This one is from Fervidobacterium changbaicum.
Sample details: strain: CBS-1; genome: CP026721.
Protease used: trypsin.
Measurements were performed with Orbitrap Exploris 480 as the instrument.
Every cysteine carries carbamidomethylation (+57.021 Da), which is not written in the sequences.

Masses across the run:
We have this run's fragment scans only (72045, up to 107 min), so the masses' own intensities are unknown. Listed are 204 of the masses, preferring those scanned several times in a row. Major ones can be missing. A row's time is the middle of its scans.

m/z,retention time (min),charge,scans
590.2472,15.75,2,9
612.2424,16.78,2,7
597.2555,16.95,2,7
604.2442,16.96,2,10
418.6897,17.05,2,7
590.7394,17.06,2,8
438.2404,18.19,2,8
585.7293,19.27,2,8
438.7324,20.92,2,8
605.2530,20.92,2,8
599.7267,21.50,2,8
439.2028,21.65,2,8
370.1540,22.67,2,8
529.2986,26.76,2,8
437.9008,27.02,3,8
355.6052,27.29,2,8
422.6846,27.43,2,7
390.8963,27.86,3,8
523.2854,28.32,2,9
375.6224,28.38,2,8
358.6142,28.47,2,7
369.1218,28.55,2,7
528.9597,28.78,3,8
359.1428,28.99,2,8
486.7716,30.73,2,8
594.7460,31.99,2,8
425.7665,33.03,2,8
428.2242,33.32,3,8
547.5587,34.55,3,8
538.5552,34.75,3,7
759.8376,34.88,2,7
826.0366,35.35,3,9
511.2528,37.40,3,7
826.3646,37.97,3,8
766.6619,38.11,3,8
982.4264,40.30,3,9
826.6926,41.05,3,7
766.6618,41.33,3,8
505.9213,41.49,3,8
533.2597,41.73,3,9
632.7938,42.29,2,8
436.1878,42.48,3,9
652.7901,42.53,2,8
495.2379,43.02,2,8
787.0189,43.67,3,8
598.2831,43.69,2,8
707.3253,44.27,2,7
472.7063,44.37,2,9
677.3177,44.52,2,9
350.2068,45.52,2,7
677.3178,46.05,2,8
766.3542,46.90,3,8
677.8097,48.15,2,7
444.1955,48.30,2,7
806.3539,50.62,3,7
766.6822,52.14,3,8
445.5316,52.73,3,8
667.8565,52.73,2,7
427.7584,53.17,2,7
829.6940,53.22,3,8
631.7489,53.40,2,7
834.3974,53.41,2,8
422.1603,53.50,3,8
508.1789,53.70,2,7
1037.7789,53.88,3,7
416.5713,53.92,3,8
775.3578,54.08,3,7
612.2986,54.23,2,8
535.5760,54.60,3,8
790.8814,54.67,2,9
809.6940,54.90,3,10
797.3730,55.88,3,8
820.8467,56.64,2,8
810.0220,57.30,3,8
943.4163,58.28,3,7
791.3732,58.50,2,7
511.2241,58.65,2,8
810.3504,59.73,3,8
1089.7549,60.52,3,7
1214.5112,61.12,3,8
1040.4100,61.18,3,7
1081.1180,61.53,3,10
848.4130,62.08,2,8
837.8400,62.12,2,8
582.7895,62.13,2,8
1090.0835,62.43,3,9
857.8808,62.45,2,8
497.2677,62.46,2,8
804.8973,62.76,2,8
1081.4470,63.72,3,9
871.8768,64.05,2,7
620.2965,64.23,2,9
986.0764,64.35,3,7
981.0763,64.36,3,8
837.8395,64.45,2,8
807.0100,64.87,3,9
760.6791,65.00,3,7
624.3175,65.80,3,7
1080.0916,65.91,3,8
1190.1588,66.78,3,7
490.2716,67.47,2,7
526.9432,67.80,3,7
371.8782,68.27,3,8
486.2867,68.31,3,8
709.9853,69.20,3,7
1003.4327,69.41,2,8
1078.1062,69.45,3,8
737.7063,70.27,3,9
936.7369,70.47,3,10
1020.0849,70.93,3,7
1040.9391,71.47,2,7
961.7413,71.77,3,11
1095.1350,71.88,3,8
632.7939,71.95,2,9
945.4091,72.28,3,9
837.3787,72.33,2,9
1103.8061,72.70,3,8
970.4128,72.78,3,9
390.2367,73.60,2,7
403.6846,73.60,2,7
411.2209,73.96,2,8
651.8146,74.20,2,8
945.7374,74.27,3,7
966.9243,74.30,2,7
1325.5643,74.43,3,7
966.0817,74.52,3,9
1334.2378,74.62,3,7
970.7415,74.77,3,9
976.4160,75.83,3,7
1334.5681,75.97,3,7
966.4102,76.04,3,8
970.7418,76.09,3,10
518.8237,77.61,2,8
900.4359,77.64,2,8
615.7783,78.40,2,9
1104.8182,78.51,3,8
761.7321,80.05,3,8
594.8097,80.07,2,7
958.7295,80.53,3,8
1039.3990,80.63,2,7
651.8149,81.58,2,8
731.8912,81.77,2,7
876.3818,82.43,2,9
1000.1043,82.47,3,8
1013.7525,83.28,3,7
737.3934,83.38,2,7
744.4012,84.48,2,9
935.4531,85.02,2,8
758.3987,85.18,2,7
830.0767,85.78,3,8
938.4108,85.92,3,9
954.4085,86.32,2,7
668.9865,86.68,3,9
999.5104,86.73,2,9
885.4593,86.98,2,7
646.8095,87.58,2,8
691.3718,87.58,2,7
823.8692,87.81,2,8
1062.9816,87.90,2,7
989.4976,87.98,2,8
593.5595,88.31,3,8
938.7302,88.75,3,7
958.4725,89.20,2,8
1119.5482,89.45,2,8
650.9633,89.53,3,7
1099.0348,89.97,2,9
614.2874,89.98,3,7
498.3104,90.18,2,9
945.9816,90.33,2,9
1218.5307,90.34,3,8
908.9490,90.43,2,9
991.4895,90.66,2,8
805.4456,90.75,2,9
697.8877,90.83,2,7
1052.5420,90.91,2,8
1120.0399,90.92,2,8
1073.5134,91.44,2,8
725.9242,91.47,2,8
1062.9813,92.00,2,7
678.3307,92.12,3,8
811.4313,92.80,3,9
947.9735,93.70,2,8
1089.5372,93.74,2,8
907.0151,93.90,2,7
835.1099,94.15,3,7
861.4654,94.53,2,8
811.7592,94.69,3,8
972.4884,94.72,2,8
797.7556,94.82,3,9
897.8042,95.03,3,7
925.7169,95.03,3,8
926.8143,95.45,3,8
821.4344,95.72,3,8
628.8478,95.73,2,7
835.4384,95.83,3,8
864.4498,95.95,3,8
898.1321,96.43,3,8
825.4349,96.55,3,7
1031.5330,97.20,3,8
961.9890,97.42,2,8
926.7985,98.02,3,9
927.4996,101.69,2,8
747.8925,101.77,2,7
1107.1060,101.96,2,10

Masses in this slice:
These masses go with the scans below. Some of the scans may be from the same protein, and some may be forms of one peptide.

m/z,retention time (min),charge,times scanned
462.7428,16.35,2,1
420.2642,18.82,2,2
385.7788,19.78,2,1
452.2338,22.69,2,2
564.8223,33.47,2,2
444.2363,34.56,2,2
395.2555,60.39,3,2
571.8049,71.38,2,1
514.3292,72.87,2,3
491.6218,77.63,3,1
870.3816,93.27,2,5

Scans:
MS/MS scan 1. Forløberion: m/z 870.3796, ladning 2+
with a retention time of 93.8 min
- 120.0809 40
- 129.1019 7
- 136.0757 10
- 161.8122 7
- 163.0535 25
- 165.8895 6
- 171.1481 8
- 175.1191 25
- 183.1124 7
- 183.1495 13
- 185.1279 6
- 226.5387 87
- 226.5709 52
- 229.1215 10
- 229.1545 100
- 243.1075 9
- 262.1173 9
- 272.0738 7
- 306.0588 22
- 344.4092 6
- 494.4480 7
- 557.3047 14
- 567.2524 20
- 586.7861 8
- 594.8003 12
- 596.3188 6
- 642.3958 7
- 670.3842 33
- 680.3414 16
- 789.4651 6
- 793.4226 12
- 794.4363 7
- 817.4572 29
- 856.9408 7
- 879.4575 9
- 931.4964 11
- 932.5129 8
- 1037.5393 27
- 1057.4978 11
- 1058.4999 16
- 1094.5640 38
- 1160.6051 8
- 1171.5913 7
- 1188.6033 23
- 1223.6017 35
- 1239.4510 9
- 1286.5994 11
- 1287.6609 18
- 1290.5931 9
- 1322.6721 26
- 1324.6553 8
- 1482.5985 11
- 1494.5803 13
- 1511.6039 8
Assignments: no assignments
Rank 1: not identified

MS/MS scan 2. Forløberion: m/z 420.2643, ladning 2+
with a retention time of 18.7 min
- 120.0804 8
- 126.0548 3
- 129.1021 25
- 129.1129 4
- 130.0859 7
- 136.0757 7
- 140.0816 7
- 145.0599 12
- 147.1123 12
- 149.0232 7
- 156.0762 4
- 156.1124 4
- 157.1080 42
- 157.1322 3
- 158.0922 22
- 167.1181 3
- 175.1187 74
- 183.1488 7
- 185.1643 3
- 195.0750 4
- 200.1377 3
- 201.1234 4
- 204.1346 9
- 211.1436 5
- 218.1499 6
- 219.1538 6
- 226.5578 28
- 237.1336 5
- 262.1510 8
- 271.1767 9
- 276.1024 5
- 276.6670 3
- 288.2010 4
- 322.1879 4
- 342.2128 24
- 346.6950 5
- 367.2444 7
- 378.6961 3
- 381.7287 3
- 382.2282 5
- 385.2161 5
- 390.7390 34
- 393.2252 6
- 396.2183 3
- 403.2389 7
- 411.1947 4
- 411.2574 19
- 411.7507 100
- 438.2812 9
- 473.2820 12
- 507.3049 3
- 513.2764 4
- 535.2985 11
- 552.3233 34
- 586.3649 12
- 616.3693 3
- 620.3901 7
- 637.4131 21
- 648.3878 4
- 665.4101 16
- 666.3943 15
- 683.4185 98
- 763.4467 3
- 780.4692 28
Assignments: a1 129.11, y1-H2O 157.11, y1-NH3 158.09, y1 175.12, internal PL-CO 183.15, internal PL 211.14, b2-NH3 237.13, y2-NH3 271.18, b5++ 276.67, y2 288.20, y6++ 342.21, b3 367.24, y3-NH3 385.22, parent-H2O++ 411.26, parent-NH3++ 411.75, b4 438.28, y4 473.28, b5-NH3 535.30, b5 552.32, y5 586.36, a6 637.41, b6-NH3 648.39, b6 665.41, y6-NH3 666.39, y6 683.42
Rank 1: RPLANLR (near certain)
From: Protein-glutamate methylesterase/protein-glutamine glutaminase (cheB, A0ABX5QRE9)

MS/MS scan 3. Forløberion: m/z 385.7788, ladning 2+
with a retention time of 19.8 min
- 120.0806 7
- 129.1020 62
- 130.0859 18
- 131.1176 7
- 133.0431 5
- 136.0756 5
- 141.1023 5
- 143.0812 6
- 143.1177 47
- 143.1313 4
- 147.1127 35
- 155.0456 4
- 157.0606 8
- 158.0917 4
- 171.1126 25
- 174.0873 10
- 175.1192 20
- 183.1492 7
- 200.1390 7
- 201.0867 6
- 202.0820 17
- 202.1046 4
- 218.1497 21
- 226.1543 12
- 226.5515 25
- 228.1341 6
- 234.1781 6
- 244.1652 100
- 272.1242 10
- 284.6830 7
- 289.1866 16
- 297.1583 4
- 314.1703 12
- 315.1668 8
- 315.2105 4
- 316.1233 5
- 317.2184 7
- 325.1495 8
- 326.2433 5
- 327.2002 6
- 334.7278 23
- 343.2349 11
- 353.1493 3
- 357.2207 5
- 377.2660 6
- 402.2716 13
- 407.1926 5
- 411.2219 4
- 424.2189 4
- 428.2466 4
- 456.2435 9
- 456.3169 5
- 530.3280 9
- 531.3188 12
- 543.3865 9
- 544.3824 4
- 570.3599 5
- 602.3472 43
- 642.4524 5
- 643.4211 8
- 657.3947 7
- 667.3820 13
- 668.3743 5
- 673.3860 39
Assignments: y1-H2O 129.10, y1-NH3 130.09, y1 147.11, y2-H2O 200.14, y2 218.15, y3 317.22, parent-NH3++ 377.27, y5 543.39, y6 642.45
Rank 1: KVLIVAK (likely)
From: 50S ribosomal protein L7ae family protein (CBS1_01525, A0ABX5QQB9), if the peptide is right

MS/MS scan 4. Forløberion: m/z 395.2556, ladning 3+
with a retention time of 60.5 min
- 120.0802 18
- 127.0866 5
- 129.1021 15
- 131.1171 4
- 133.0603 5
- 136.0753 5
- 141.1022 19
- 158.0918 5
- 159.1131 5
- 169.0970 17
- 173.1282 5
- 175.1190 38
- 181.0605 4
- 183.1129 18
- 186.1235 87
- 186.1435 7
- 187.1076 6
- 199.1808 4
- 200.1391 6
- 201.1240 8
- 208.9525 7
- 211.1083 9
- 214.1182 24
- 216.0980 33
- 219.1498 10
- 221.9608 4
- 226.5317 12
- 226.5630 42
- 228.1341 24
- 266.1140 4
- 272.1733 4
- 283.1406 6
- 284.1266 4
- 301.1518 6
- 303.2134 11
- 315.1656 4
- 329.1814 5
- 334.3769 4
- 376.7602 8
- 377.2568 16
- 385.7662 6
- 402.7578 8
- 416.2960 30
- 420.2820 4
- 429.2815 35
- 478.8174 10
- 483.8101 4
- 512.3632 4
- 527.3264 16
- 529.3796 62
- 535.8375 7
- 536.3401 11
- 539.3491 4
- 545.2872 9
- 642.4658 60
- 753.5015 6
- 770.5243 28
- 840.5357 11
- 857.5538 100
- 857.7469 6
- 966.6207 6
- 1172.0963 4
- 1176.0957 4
Assignments: y1-NH3 158.09, internal VS-CO 159.11, internal VS-H2O 169.10, y1 175.12, internal NV-CO 186.12, internal VS 187.11, a2 200.14, b2-NH3 211.11, internal NV 214.12, internal SQ 216.10, b2 228.13, internal NVS-H2O 283.14, internal NVS 301.15, y2 303.21, internal VSQ 315.17, internal SQI 329.18, y6-NH3++ 377.26, y6++ 385.77, y3 416.30, y7++ 429.28, y8++ 478.82, y9-NH3++ 527.33, y4 529.38, y9++ 535.84, y5 642.47, y6-NH3 753.50, y6 770.52, y7-NH3 840.54, y7 857.55
Rank 1: INVSQILLKR (near certain)
From: Protein-glutamate methylesterase/protein-glutamine glutaminase (cheB, A0ABX5QRE9)

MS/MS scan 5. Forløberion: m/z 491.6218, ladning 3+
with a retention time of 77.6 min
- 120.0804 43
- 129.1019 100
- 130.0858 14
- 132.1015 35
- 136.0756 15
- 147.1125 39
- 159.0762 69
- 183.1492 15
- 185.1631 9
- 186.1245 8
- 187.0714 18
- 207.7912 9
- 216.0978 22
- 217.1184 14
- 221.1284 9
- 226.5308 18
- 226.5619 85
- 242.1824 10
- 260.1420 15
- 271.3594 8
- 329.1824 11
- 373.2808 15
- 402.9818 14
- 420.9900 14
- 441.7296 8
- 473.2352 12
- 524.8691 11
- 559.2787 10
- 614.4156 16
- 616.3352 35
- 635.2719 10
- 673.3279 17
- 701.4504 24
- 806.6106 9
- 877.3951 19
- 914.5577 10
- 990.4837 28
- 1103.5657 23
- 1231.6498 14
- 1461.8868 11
Assignments: y1-H2O 129.10, y1-NH3 130.09, y1 147.11, a2 159.08, b2 187.07, y2-H2O 242.18, internal SQI 329.18, y3 373.28, b5 559.28, y5 614.42, b6 673.33, y6 701.45, y8 914.56
Rank 1: DAMKINVSQILLK (near certain)
From: Protein-glutamate methylesterase/protein-glutamine glutaminase (cheB, A0ABX5QRE9)

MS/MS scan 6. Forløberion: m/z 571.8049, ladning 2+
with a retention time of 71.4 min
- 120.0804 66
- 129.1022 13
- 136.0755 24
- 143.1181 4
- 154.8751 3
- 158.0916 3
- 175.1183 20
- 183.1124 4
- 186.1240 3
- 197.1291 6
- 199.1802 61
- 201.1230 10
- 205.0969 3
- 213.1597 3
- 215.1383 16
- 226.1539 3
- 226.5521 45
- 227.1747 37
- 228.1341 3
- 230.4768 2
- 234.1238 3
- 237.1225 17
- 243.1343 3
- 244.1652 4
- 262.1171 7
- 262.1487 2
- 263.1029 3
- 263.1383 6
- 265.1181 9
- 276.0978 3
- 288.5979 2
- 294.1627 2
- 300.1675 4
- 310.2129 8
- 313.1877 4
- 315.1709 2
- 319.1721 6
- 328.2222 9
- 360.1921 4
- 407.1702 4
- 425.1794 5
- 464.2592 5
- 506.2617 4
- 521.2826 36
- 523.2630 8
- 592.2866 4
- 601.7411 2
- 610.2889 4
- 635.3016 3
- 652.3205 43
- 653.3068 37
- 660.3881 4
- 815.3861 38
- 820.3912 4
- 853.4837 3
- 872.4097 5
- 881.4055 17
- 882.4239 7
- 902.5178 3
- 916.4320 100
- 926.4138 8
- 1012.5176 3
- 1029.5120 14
Assignments: immonium F 120.08, immonium Y 136.08, y1-NH3 158.09, y1 175.12, internal LT-H2O 197.13, a2 199.18, internal GF 205.10, internal LT 215.14, b2 227.17, internal TY-CO 237.12, internal TY 265.12, y3-NH3 300.17, b3-H2O 310.21, b3 328.22, internal MGFA 407.17, y4 464.26, y9-H2O++ 506.26, y5 521.28, y6-NH3 635.30, y6 652.32, y7 815.39, y8 916.43, y9 1029.51
Rank 1: ILTYMGFAAR (near certain)
From: 50S ribosomal protein L7ae family protein (CBS1_01525, A0ABX5QQB9)

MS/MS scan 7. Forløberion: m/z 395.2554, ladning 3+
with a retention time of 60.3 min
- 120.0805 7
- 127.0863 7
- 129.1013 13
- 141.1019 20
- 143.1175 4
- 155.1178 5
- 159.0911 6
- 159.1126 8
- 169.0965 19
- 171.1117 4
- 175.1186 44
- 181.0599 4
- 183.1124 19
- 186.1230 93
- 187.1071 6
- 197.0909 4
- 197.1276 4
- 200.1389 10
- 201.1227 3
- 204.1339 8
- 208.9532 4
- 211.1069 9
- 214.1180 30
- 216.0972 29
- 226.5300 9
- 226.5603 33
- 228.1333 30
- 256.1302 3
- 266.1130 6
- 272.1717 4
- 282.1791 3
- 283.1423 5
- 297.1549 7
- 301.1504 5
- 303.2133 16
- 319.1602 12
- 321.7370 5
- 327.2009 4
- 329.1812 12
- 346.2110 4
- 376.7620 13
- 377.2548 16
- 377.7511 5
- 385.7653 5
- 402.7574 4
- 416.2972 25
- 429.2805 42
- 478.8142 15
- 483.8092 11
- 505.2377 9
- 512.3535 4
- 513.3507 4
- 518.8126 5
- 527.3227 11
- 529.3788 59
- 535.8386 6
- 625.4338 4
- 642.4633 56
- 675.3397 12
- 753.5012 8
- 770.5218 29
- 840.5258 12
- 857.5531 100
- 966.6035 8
Same precursor as scan 4 and at about the same time. The peaks in common include that scan's y4, y5, y6, y6++, y7, y7++, y8++ and y9++.
Assignments: internal VS-CO 159.11, internal VS-H2O 169.10, y1 175.12, internal NV-CO 186.12, internal VS 187.11, a2 200.14, b2-NH3 211.11, internal NV 214.12, internal SQ 216.10, b2 228.13, internal NVS 301.15, y2 303.21, y5++ 321.74, b3 327.20, internal SQI 329.18, y6-NH3++ 377.25, y6++ 385.77, y3 416.30, y7++ 429.28, y8++ 478.81, y4-NH3 512.35, y9-NH3++ 527.32, y4 529.38, y9++ 535.84, y5-NH3 625.43, y5 642.46, y6-NH3 753.50, y6 770.52, y7-NH3 840.53, y7 857.55
Rank 1: INVSQILLKR (near certain)
From: Protein-glutamate methylesterase/protein-glutamine glutaminase (cheB, A0ABX5QRE9)

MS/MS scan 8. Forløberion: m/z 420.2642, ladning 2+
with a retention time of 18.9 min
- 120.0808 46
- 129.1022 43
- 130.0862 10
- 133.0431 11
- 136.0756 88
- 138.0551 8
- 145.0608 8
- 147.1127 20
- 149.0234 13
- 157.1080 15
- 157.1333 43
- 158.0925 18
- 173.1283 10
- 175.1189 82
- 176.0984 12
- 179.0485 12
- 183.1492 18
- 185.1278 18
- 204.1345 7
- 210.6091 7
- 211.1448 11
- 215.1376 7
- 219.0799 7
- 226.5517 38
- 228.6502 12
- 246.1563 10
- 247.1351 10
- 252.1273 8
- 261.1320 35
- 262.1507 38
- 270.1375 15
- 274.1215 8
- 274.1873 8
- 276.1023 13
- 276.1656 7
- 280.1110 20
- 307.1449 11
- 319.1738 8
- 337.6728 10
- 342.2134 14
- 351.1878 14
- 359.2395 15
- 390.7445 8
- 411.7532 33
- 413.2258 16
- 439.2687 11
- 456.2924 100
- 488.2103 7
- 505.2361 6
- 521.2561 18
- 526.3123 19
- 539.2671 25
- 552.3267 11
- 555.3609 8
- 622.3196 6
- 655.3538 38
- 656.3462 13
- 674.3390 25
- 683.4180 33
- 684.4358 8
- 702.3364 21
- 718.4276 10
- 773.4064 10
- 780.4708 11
The same precursor as scan 2 and at about the same time. The peaks in common include scan 2's b5, y1, y6 and y6++.
Assignments: y1-H2O 157.11, y1-NH3 158.09, y1 175.12, y6++ 342.21, parent-NH3++ 411.75, b5 552.33, y6 683.42
Rank 1: RPLANLR (likely)
From: Protein-glutamate methylesterase/protein-glutamine glutaminase (cheB, A0ABX5QRE9), if the peptide is right

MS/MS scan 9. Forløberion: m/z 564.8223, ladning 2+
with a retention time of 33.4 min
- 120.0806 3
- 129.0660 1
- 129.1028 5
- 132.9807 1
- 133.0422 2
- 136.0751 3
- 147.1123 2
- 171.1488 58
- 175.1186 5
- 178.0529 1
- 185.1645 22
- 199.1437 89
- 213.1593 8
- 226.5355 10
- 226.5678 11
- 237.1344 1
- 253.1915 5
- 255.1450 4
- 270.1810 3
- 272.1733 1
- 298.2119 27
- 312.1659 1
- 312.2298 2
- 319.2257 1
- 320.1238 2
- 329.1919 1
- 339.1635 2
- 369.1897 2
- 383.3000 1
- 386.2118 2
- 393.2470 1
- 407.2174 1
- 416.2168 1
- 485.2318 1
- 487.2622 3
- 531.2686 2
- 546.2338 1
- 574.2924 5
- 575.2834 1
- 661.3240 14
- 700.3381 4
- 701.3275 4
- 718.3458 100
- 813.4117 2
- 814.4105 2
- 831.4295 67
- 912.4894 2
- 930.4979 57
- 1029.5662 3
Assignments: a2 171.15, y1 175.12, internal VI-CO 185.16, b2 199.14, internal VI 213.16, y2-NH3 255.15, internal VIG 270.18, y2 272.17, b3 298.21, y3-NH3 312.17, internal VVI 312.23, y3 329.19, y4-NH3 369.19, y4 386.21, y9-H2O++ 407.22, y9++ 416.22, y5 487.26, y6 574.29, y7 661.32, y8-H2O 700.34, y8 718.35, y9-H2O 813.41, y9-NH3 814.41, y9 831.43, y10-H2O 912.49, y10 930.50, y11 1029.57
Rank 1: VVVIGSSTGGPR (near certain)
From: Protein-glutamate methylesterase/protein-glutamine glutaminase (cheB, A0ABX5QRE9)

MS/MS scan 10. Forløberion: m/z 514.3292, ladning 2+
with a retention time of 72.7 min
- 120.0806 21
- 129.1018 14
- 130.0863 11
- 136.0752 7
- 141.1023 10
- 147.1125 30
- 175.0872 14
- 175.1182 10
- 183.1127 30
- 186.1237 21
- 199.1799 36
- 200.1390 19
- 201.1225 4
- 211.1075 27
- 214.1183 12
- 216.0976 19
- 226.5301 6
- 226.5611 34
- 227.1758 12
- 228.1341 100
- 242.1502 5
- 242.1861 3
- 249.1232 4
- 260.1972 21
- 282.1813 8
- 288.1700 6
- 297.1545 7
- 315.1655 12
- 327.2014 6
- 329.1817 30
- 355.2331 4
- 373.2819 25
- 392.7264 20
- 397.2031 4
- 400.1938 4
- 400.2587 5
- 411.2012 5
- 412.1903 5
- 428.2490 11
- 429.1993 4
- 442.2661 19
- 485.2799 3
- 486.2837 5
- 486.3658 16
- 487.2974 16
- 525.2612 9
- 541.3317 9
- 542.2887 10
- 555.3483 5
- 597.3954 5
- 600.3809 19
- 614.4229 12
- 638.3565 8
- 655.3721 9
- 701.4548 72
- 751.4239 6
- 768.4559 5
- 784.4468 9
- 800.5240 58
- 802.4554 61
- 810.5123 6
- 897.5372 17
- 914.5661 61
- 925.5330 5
Against scan 7, the neutral mass is about 156.10 Da lighter. Shared peaks include that scan's b2 and b3. Moved by the same mass: scan 7's y2 to 147.11 (y1 here), y3 to 260.20 (y2 here), y4 to 373.28 (y3 here), y5 to 486.37 (y4 here), y6 to 614.42 (y5 here).
Assignments: y1-H2O 129.10, y1-NH3 130.09, y1 147.11, internal NV-CO 186.12, internal IL-CO 199.18, a2 200.14, b2-NH3 211.11, internal NV 214.12, internal SQ 216.10, internal IL 227.18, b2 228.13, internal QI 242.15, y2-H2O 242.19, y2 260.20, internal VSQ-H2O 297.15, internal VSQ 315.17, b3 327.20, internal SQI 329.18, internal QIL 355.23, y3 373.28, b4-NH3 397.20, internal VSQI 428.25, internal SQIL 442.27, y4 486.37, b5-NH3 525.26, b5 542.29, y5-NH3 597.40, y5 614.42, b6-NH3 638.36, b6 655.37, y6 701.45, b7-NH3 751.42, b7 768.46, y7 800.52, y8-NH3 897.54, y8 914.57
Rank 1: INVSQILLK (near certain)
From: Protein-glutamate methylesterase/protein-glutamine glutaminase (cheB, A0ABX5QRE9)

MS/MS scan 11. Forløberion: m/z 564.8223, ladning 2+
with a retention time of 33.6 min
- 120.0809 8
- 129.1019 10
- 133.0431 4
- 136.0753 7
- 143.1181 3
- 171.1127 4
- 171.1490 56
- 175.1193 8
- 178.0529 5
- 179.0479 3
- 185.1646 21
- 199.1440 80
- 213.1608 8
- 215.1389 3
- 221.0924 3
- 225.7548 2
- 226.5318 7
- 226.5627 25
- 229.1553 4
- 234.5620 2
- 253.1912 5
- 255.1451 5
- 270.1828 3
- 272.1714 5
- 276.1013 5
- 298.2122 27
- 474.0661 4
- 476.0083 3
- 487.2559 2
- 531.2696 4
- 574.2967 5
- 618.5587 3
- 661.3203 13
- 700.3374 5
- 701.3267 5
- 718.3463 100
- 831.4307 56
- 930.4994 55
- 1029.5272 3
Same precursor as scan 9 and at about the same time. Shared peaks include scan 9's b3, y1, y2, y6, y7, y8, y9 and y10.
Assignments: internal IG-CO 143.12, internal IG 171.11, a2 171.15, y1 175.12, internal VI-CO 185.16, b2 199.14, internal VI 213.16, y2-NH3 255.15, internal VIG 270.18, y2 272.17, b3 298.21, y6 574.30, y7 661.32, y8-H2O 700.34, y8-NH3 701.33, y8 718.35, y9 831.43, y10 930.50
Rank 1: VVVIGSSTGGPR (near certain)
From: Protein-glutamate methylesterase/protein-glutamine glutaminase (cheB, A0ABX5QRE9)

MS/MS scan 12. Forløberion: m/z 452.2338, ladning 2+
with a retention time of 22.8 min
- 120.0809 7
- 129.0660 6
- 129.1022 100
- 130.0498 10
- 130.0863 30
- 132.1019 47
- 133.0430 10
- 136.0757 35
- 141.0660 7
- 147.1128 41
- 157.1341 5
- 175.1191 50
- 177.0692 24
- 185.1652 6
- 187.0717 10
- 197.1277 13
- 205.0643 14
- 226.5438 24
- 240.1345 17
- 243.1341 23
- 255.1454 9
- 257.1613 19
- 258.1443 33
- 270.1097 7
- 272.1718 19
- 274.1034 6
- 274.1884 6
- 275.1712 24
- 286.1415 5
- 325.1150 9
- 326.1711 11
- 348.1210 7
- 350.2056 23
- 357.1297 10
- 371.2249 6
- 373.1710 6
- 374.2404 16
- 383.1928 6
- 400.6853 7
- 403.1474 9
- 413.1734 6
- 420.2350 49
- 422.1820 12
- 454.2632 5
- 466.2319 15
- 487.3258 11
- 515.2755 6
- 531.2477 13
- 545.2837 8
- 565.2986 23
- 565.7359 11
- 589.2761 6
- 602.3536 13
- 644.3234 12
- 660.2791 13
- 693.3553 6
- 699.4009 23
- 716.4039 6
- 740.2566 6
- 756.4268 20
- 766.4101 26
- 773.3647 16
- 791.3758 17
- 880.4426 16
Assignments: y1-H2O 129.10, y1-NH3 130.09, b2-CH4SO 141.07, y1 147.11, a2 177.07, b2 205.06, y2-H2O 257.16, y2-NH3 258.14, internal GPD 270.11, y2 275.17, internal PDL 326.17, y6++ 350.21, y3 374.24, internal GPDL 383.19, parent-CH4SO++ 420.24, b5-CH4SO 466.23, y4 487.33, b6-CH4SO 565.30, y5 602.35, b7-CH4SO 693.36, y6 699.40, y7 756.43
Rank 1: M[+15.9949]GPDLVQK (near certain)
From: Protein-glutamate methylesterase/protein-glutamine glutaminase (cheB, A0ABX5QRE9)

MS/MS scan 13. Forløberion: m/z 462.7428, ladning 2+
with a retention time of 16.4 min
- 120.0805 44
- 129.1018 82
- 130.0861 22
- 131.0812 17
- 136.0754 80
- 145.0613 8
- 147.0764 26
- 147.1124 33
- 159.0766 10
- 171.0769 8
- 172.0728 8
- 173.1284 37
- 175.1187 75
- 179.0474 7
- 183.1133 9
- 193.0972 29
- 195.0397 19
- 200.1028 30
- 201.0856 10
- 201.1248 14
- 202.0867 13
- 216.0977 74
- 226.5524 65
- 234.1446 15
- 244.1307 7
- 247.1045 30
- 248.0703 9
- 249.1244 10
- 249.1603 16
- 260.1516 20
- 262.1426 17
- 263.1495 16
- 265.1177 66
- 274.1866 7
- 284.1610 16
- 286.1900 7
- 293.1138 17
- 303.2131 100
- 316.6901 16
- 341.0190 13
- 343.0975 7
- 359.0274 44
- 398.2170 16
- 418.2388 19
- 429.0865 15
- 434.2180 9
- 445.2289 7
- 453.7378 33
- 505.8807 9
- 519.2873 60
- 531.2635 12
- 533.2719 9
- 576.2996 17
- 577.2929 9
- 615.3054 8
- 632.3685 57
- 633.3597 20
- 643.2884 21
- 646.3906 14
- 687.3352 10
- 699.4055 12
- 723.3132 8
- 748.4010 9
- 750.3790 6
Assignments: immonium Y 136.08, y1 175.12, y4++ 260.15, a2 265.12, y2-NH3 286.19, b2 293.11, y2 303.21, y5++ 316.69, y6++ 398.22, y3 418.24, parent-H2O++ 453.74, y4 519.29, y5 632.37, b6 750.38
Rank 1: EYLTDKR (very likely)
From: 50S ribosomal protein L7ae family protein (CBS1_01525, A0ABX5QQB9)

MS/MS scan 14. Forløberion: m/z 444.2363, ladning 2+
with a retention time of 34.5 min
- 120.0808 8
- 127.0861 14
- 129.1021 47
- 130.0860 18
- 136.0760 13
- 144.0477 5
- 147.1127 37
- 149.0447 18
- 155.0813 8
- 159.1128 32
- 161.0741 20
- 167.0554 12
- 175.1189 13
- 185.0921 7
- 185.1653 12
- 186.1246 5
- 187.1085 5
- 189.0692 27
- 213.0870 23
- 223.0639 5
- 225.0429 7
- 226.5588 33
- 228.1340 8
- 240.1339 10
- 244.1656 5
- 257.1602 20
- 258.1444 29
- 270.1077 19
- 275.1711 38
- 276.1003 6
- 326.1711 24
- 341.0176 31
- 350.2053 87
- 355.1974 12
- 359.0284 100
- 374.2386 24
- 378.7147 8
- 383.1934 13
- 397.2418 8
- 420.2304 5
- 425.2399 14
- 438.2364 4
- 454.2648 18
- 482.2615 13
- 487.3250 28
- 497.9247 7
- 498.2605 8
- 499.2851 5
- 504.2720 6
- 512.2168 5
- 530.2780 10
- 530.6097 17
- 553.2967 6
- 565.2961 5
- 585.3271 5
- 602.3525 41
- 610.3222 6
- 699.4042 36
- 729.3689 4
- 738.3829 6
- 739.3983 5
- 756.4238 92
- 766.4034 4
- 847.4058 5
Relative to scan 12, this peptide measures about 15.99 Da lighter. Recurring here: that scan's y1, y2, y3, y4, y5, y6, y6++ and y7. Moved by the same mass: that scan's b2 to 189.07.
Assignments: internal GP-CO 127.09, y1-H2O 129.10, y1-NH3 130.09, y1 147.11, internal GP 155.08, a2 161.07, internal PD-CO 185.09, b2 189.07, internal PD 213.09, internal VQ 228.13, y4++ 244.17, y2-H2O 257.16, y2-NH3 258.14, internal GPD 270.11, y2 275.17, internal PDL 326.17, y6++ 350.21, y3 374.24, y7++ 378.71, internal GPDL 383.19, internal PDLV 425.24, y4 487.33, internal PDLVQ 553.30, y5-NH3 585.33, y5 602.35, y6 699.40, y7-NH3 739.40, y7 756.42
Rank 1: MGPDLVQK (near certain)
From: Protein-glutamate methylesterase/protein-glutamine glutaminase (cheB, A0ABX5QRE9)

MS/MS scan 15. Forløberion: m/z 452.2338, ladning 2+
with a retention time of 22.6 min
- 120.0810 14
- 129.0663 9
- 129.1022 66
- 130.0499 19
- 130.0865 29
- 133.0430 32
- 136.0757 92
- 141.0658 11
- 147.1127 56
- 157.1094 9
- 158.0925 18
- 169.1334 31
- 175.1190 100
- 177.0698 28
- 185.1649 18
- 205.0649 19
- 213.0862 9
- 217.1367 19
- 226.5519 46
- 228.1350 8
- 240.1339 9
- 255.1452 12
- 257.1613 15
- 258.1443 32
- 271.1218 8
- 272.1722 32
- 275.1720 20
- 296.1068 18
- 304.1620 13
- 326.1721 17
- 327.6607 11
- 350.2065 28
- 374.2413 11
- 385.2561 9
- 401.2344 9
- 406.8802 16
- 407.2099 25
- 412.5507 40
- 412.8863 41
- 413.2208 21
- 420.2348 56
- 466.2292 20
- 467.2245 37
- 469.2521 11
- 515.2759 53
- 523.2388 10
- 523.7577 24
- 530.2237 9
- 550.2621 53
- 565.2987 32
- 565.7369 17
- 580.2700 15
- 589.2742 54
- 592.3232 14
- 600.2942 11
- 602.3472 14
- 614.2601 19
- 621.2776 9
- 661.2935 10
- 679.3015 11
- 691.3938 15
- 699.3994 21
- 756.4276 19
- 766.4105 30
The same precursor as scan 12 and at about the same time. Recurring here: that scan's b2, y1, y2, y3, y5, y6, y6++ and y7.
Assignments: y1-H2O 129.10, y1-NH3 130.09, b2-CH4SO 141.07, y1 147.11, a2 177.07, b2 205.06, y2-H2O 257.16, y2-NH3 258.14, y2 275.17, y6++ 350.21, y3 374.24, parent-CH4SO++ 420.23, b5-CH4SO 466.23, b5 530.22, b6-CH4SO 565.30, y5 602.35, y6 699.40, y7 756.43
Rank 1: M[+15.9949]GPDLVQK (near certain)
From: Protein-glutamate methylesterase/protein-glutamine glutaminase (cheB, A0ABX5QRE9)
Likely interfering peptide: LMRNPEM[+15.9949]YER, charge 3, m/z 452.21; its peaks: y1 175.12, y2 304.16, b3 401.23, y3 467.22, b4 515.28, y4 614.26

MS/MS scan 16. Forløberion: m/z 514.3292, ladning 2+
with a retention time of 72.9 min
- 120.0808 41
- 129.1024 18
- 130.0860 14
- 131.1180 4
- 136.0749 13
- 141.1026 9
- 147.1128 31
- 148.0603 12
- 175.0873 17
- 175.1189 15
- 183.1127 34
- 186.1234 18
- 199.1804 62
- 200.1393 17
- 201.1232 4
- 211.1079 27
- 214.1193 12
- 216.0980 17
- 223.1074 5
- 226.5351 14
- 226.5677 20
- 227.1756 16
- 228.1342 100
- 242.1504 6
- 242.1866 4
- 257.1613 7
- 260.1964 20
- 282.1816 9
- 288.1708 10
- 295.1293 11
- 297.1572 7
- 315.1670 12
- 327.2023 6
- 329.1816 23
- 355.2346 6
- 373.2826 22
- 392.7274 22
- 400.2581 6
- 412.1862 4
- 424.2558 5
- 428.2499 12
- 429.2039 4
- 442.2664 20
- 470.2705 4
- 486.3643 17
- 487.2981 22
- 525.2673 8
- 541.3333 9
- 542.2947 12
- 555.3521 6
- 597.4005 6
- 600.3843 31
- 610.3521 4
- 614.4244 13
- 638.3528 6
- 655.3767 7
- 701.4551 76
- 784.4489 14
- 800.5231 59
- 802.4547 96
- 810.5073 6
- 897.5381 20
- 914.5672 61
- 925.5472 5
The same precursor as scan 10 and at about the same time. Recurring here: that scan's y1, y2, y3, y4, y5, y6, y7 and y8.
Assignments: y1-H2O 129.10, y1-NH3 130.09, y1 147.11, internal NV-CO 186.12, internal IL-CO 199.18, a2 200.14, b2-NH3 211.11, internal NV 214.12, internal SQ 216.10, internal IL 227.18, b2 228.13, internal QI 242.15, y2-H2O 242.19, y2 260.20, internal VSQ-H2O 297.16, internal VSQ 315.17, b3 327.20, internal SQI 329.18, internal QIL 355.23, y3 373.28, internal VSQI 428.25, internal SQIL 442.27, y4 486.36, b5-NH3 525.27, b5 542.29, y5-NH3 597.40, y5 614.42, b6-NH3 638.35, b6 655.38, y6 701.46, y7 800.52, y8-NH3 897.54, y8 914.57
Rank 1: INVSQILLK (near certain)
From: Protein-glutamate methylesterase/protein-glutamine glutaminase (cheB, A0ABX5QRE9)

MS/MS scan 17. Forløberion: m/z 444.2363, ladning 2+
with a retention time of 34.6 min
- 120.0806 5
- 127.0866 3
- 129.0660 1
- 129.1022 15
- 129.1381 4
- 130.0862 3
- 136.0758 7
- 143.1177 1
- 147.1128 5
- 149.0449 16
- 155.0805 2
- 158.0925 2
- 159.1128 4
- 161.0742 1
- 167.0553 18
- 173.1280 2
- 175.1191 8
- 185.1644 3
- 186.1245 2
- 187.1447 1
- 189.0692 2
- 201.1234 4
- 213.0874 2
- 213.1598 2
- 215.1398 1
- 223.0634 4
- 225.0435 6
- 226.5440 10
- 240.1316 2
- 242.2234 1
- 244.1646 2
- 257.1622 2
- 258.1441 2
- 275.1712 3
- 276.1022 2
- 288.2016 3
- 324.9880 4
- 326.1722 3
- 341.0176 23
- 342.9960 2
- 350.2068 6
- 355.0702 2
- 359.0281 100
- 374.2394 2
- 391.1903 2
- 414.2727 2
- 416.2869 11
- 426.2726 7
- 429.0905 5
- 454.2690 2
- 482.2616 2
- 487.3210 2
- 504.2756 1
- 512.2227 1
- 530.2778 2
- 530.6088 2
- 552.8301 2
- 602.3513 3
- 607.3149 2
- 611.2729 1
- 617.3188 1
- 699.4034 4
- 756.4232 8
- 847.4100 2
The same precursor as scan 14 and at about the same time. Recurring here: that scan's y2, y3, y4, y4++, y5, y6, y6++ and y7.
Assignments: y1-H2O 129.10, y1-NH3 130.09, y1 147.11, a2 161.07, b2 189.07, y4++ 244.16, y2-H2O 257.16, y2-NH3 258.14, y2 275.17, y6++ 350.21, y3 374.24, y4 487.32, y5 602.35, y6 699.40, y7 756.42
Rank 1: MGPDLVQK (very likely)
From: Protein-glutamate methylesterase/protein-glutamine glutaminase (cheB, A0ABX5QRE9)

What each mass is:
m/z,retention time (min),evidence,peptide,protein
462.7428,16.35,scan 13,EYLTDKR,50S ribosomal protein L7ae family protein (A0ABX5QQB9)
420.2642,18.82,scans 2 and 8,RPLANLR,cheB
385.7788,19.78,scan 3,KVLIVAK (uncertain),"50S ribosomal protein L7ae family protein (A0ABX5QQB9), if the peptide is right"
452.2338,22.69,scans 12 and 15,M[+15.9949]GPDLVQK,cheB
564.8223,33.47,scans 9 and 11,VVVIGSSTGGPR,cheB
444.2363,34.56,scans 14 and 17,MGPDLVQK,cheB
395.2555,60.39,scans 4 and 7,INVSQILLKR,cheB
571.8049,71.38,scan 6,ILTYMGFAAR,50S ribosomal protein L7ae family protein (A0ABX5QQB9)
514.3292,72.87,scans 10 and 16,INVSQILLK,cheB
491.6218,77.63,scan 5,DAMKINVSQILLK,cheB
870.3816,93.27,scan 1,unknown,-

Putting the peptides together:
- Scans 2, 4, 5, 7, 9, 10, 11, 12, 14, 15, 16 and 17: 6 peptides of Protein-glutamate methylesterase/protein-glutamine glutaminase (cheB, A0ABX5QRE9). These scans cover residues 121-128, 131-151 and 160-171 of its 345 residues. Scan 8 may belong here too.
- Scans 6 and 13: 2 peptides of 50S ribosomal protein L7ae family protein (CBS1_01525, A0ABX5QQB9). These scans cover residues 9-18 and 31-37 of its 107 residues. Scan 3 may belong here too.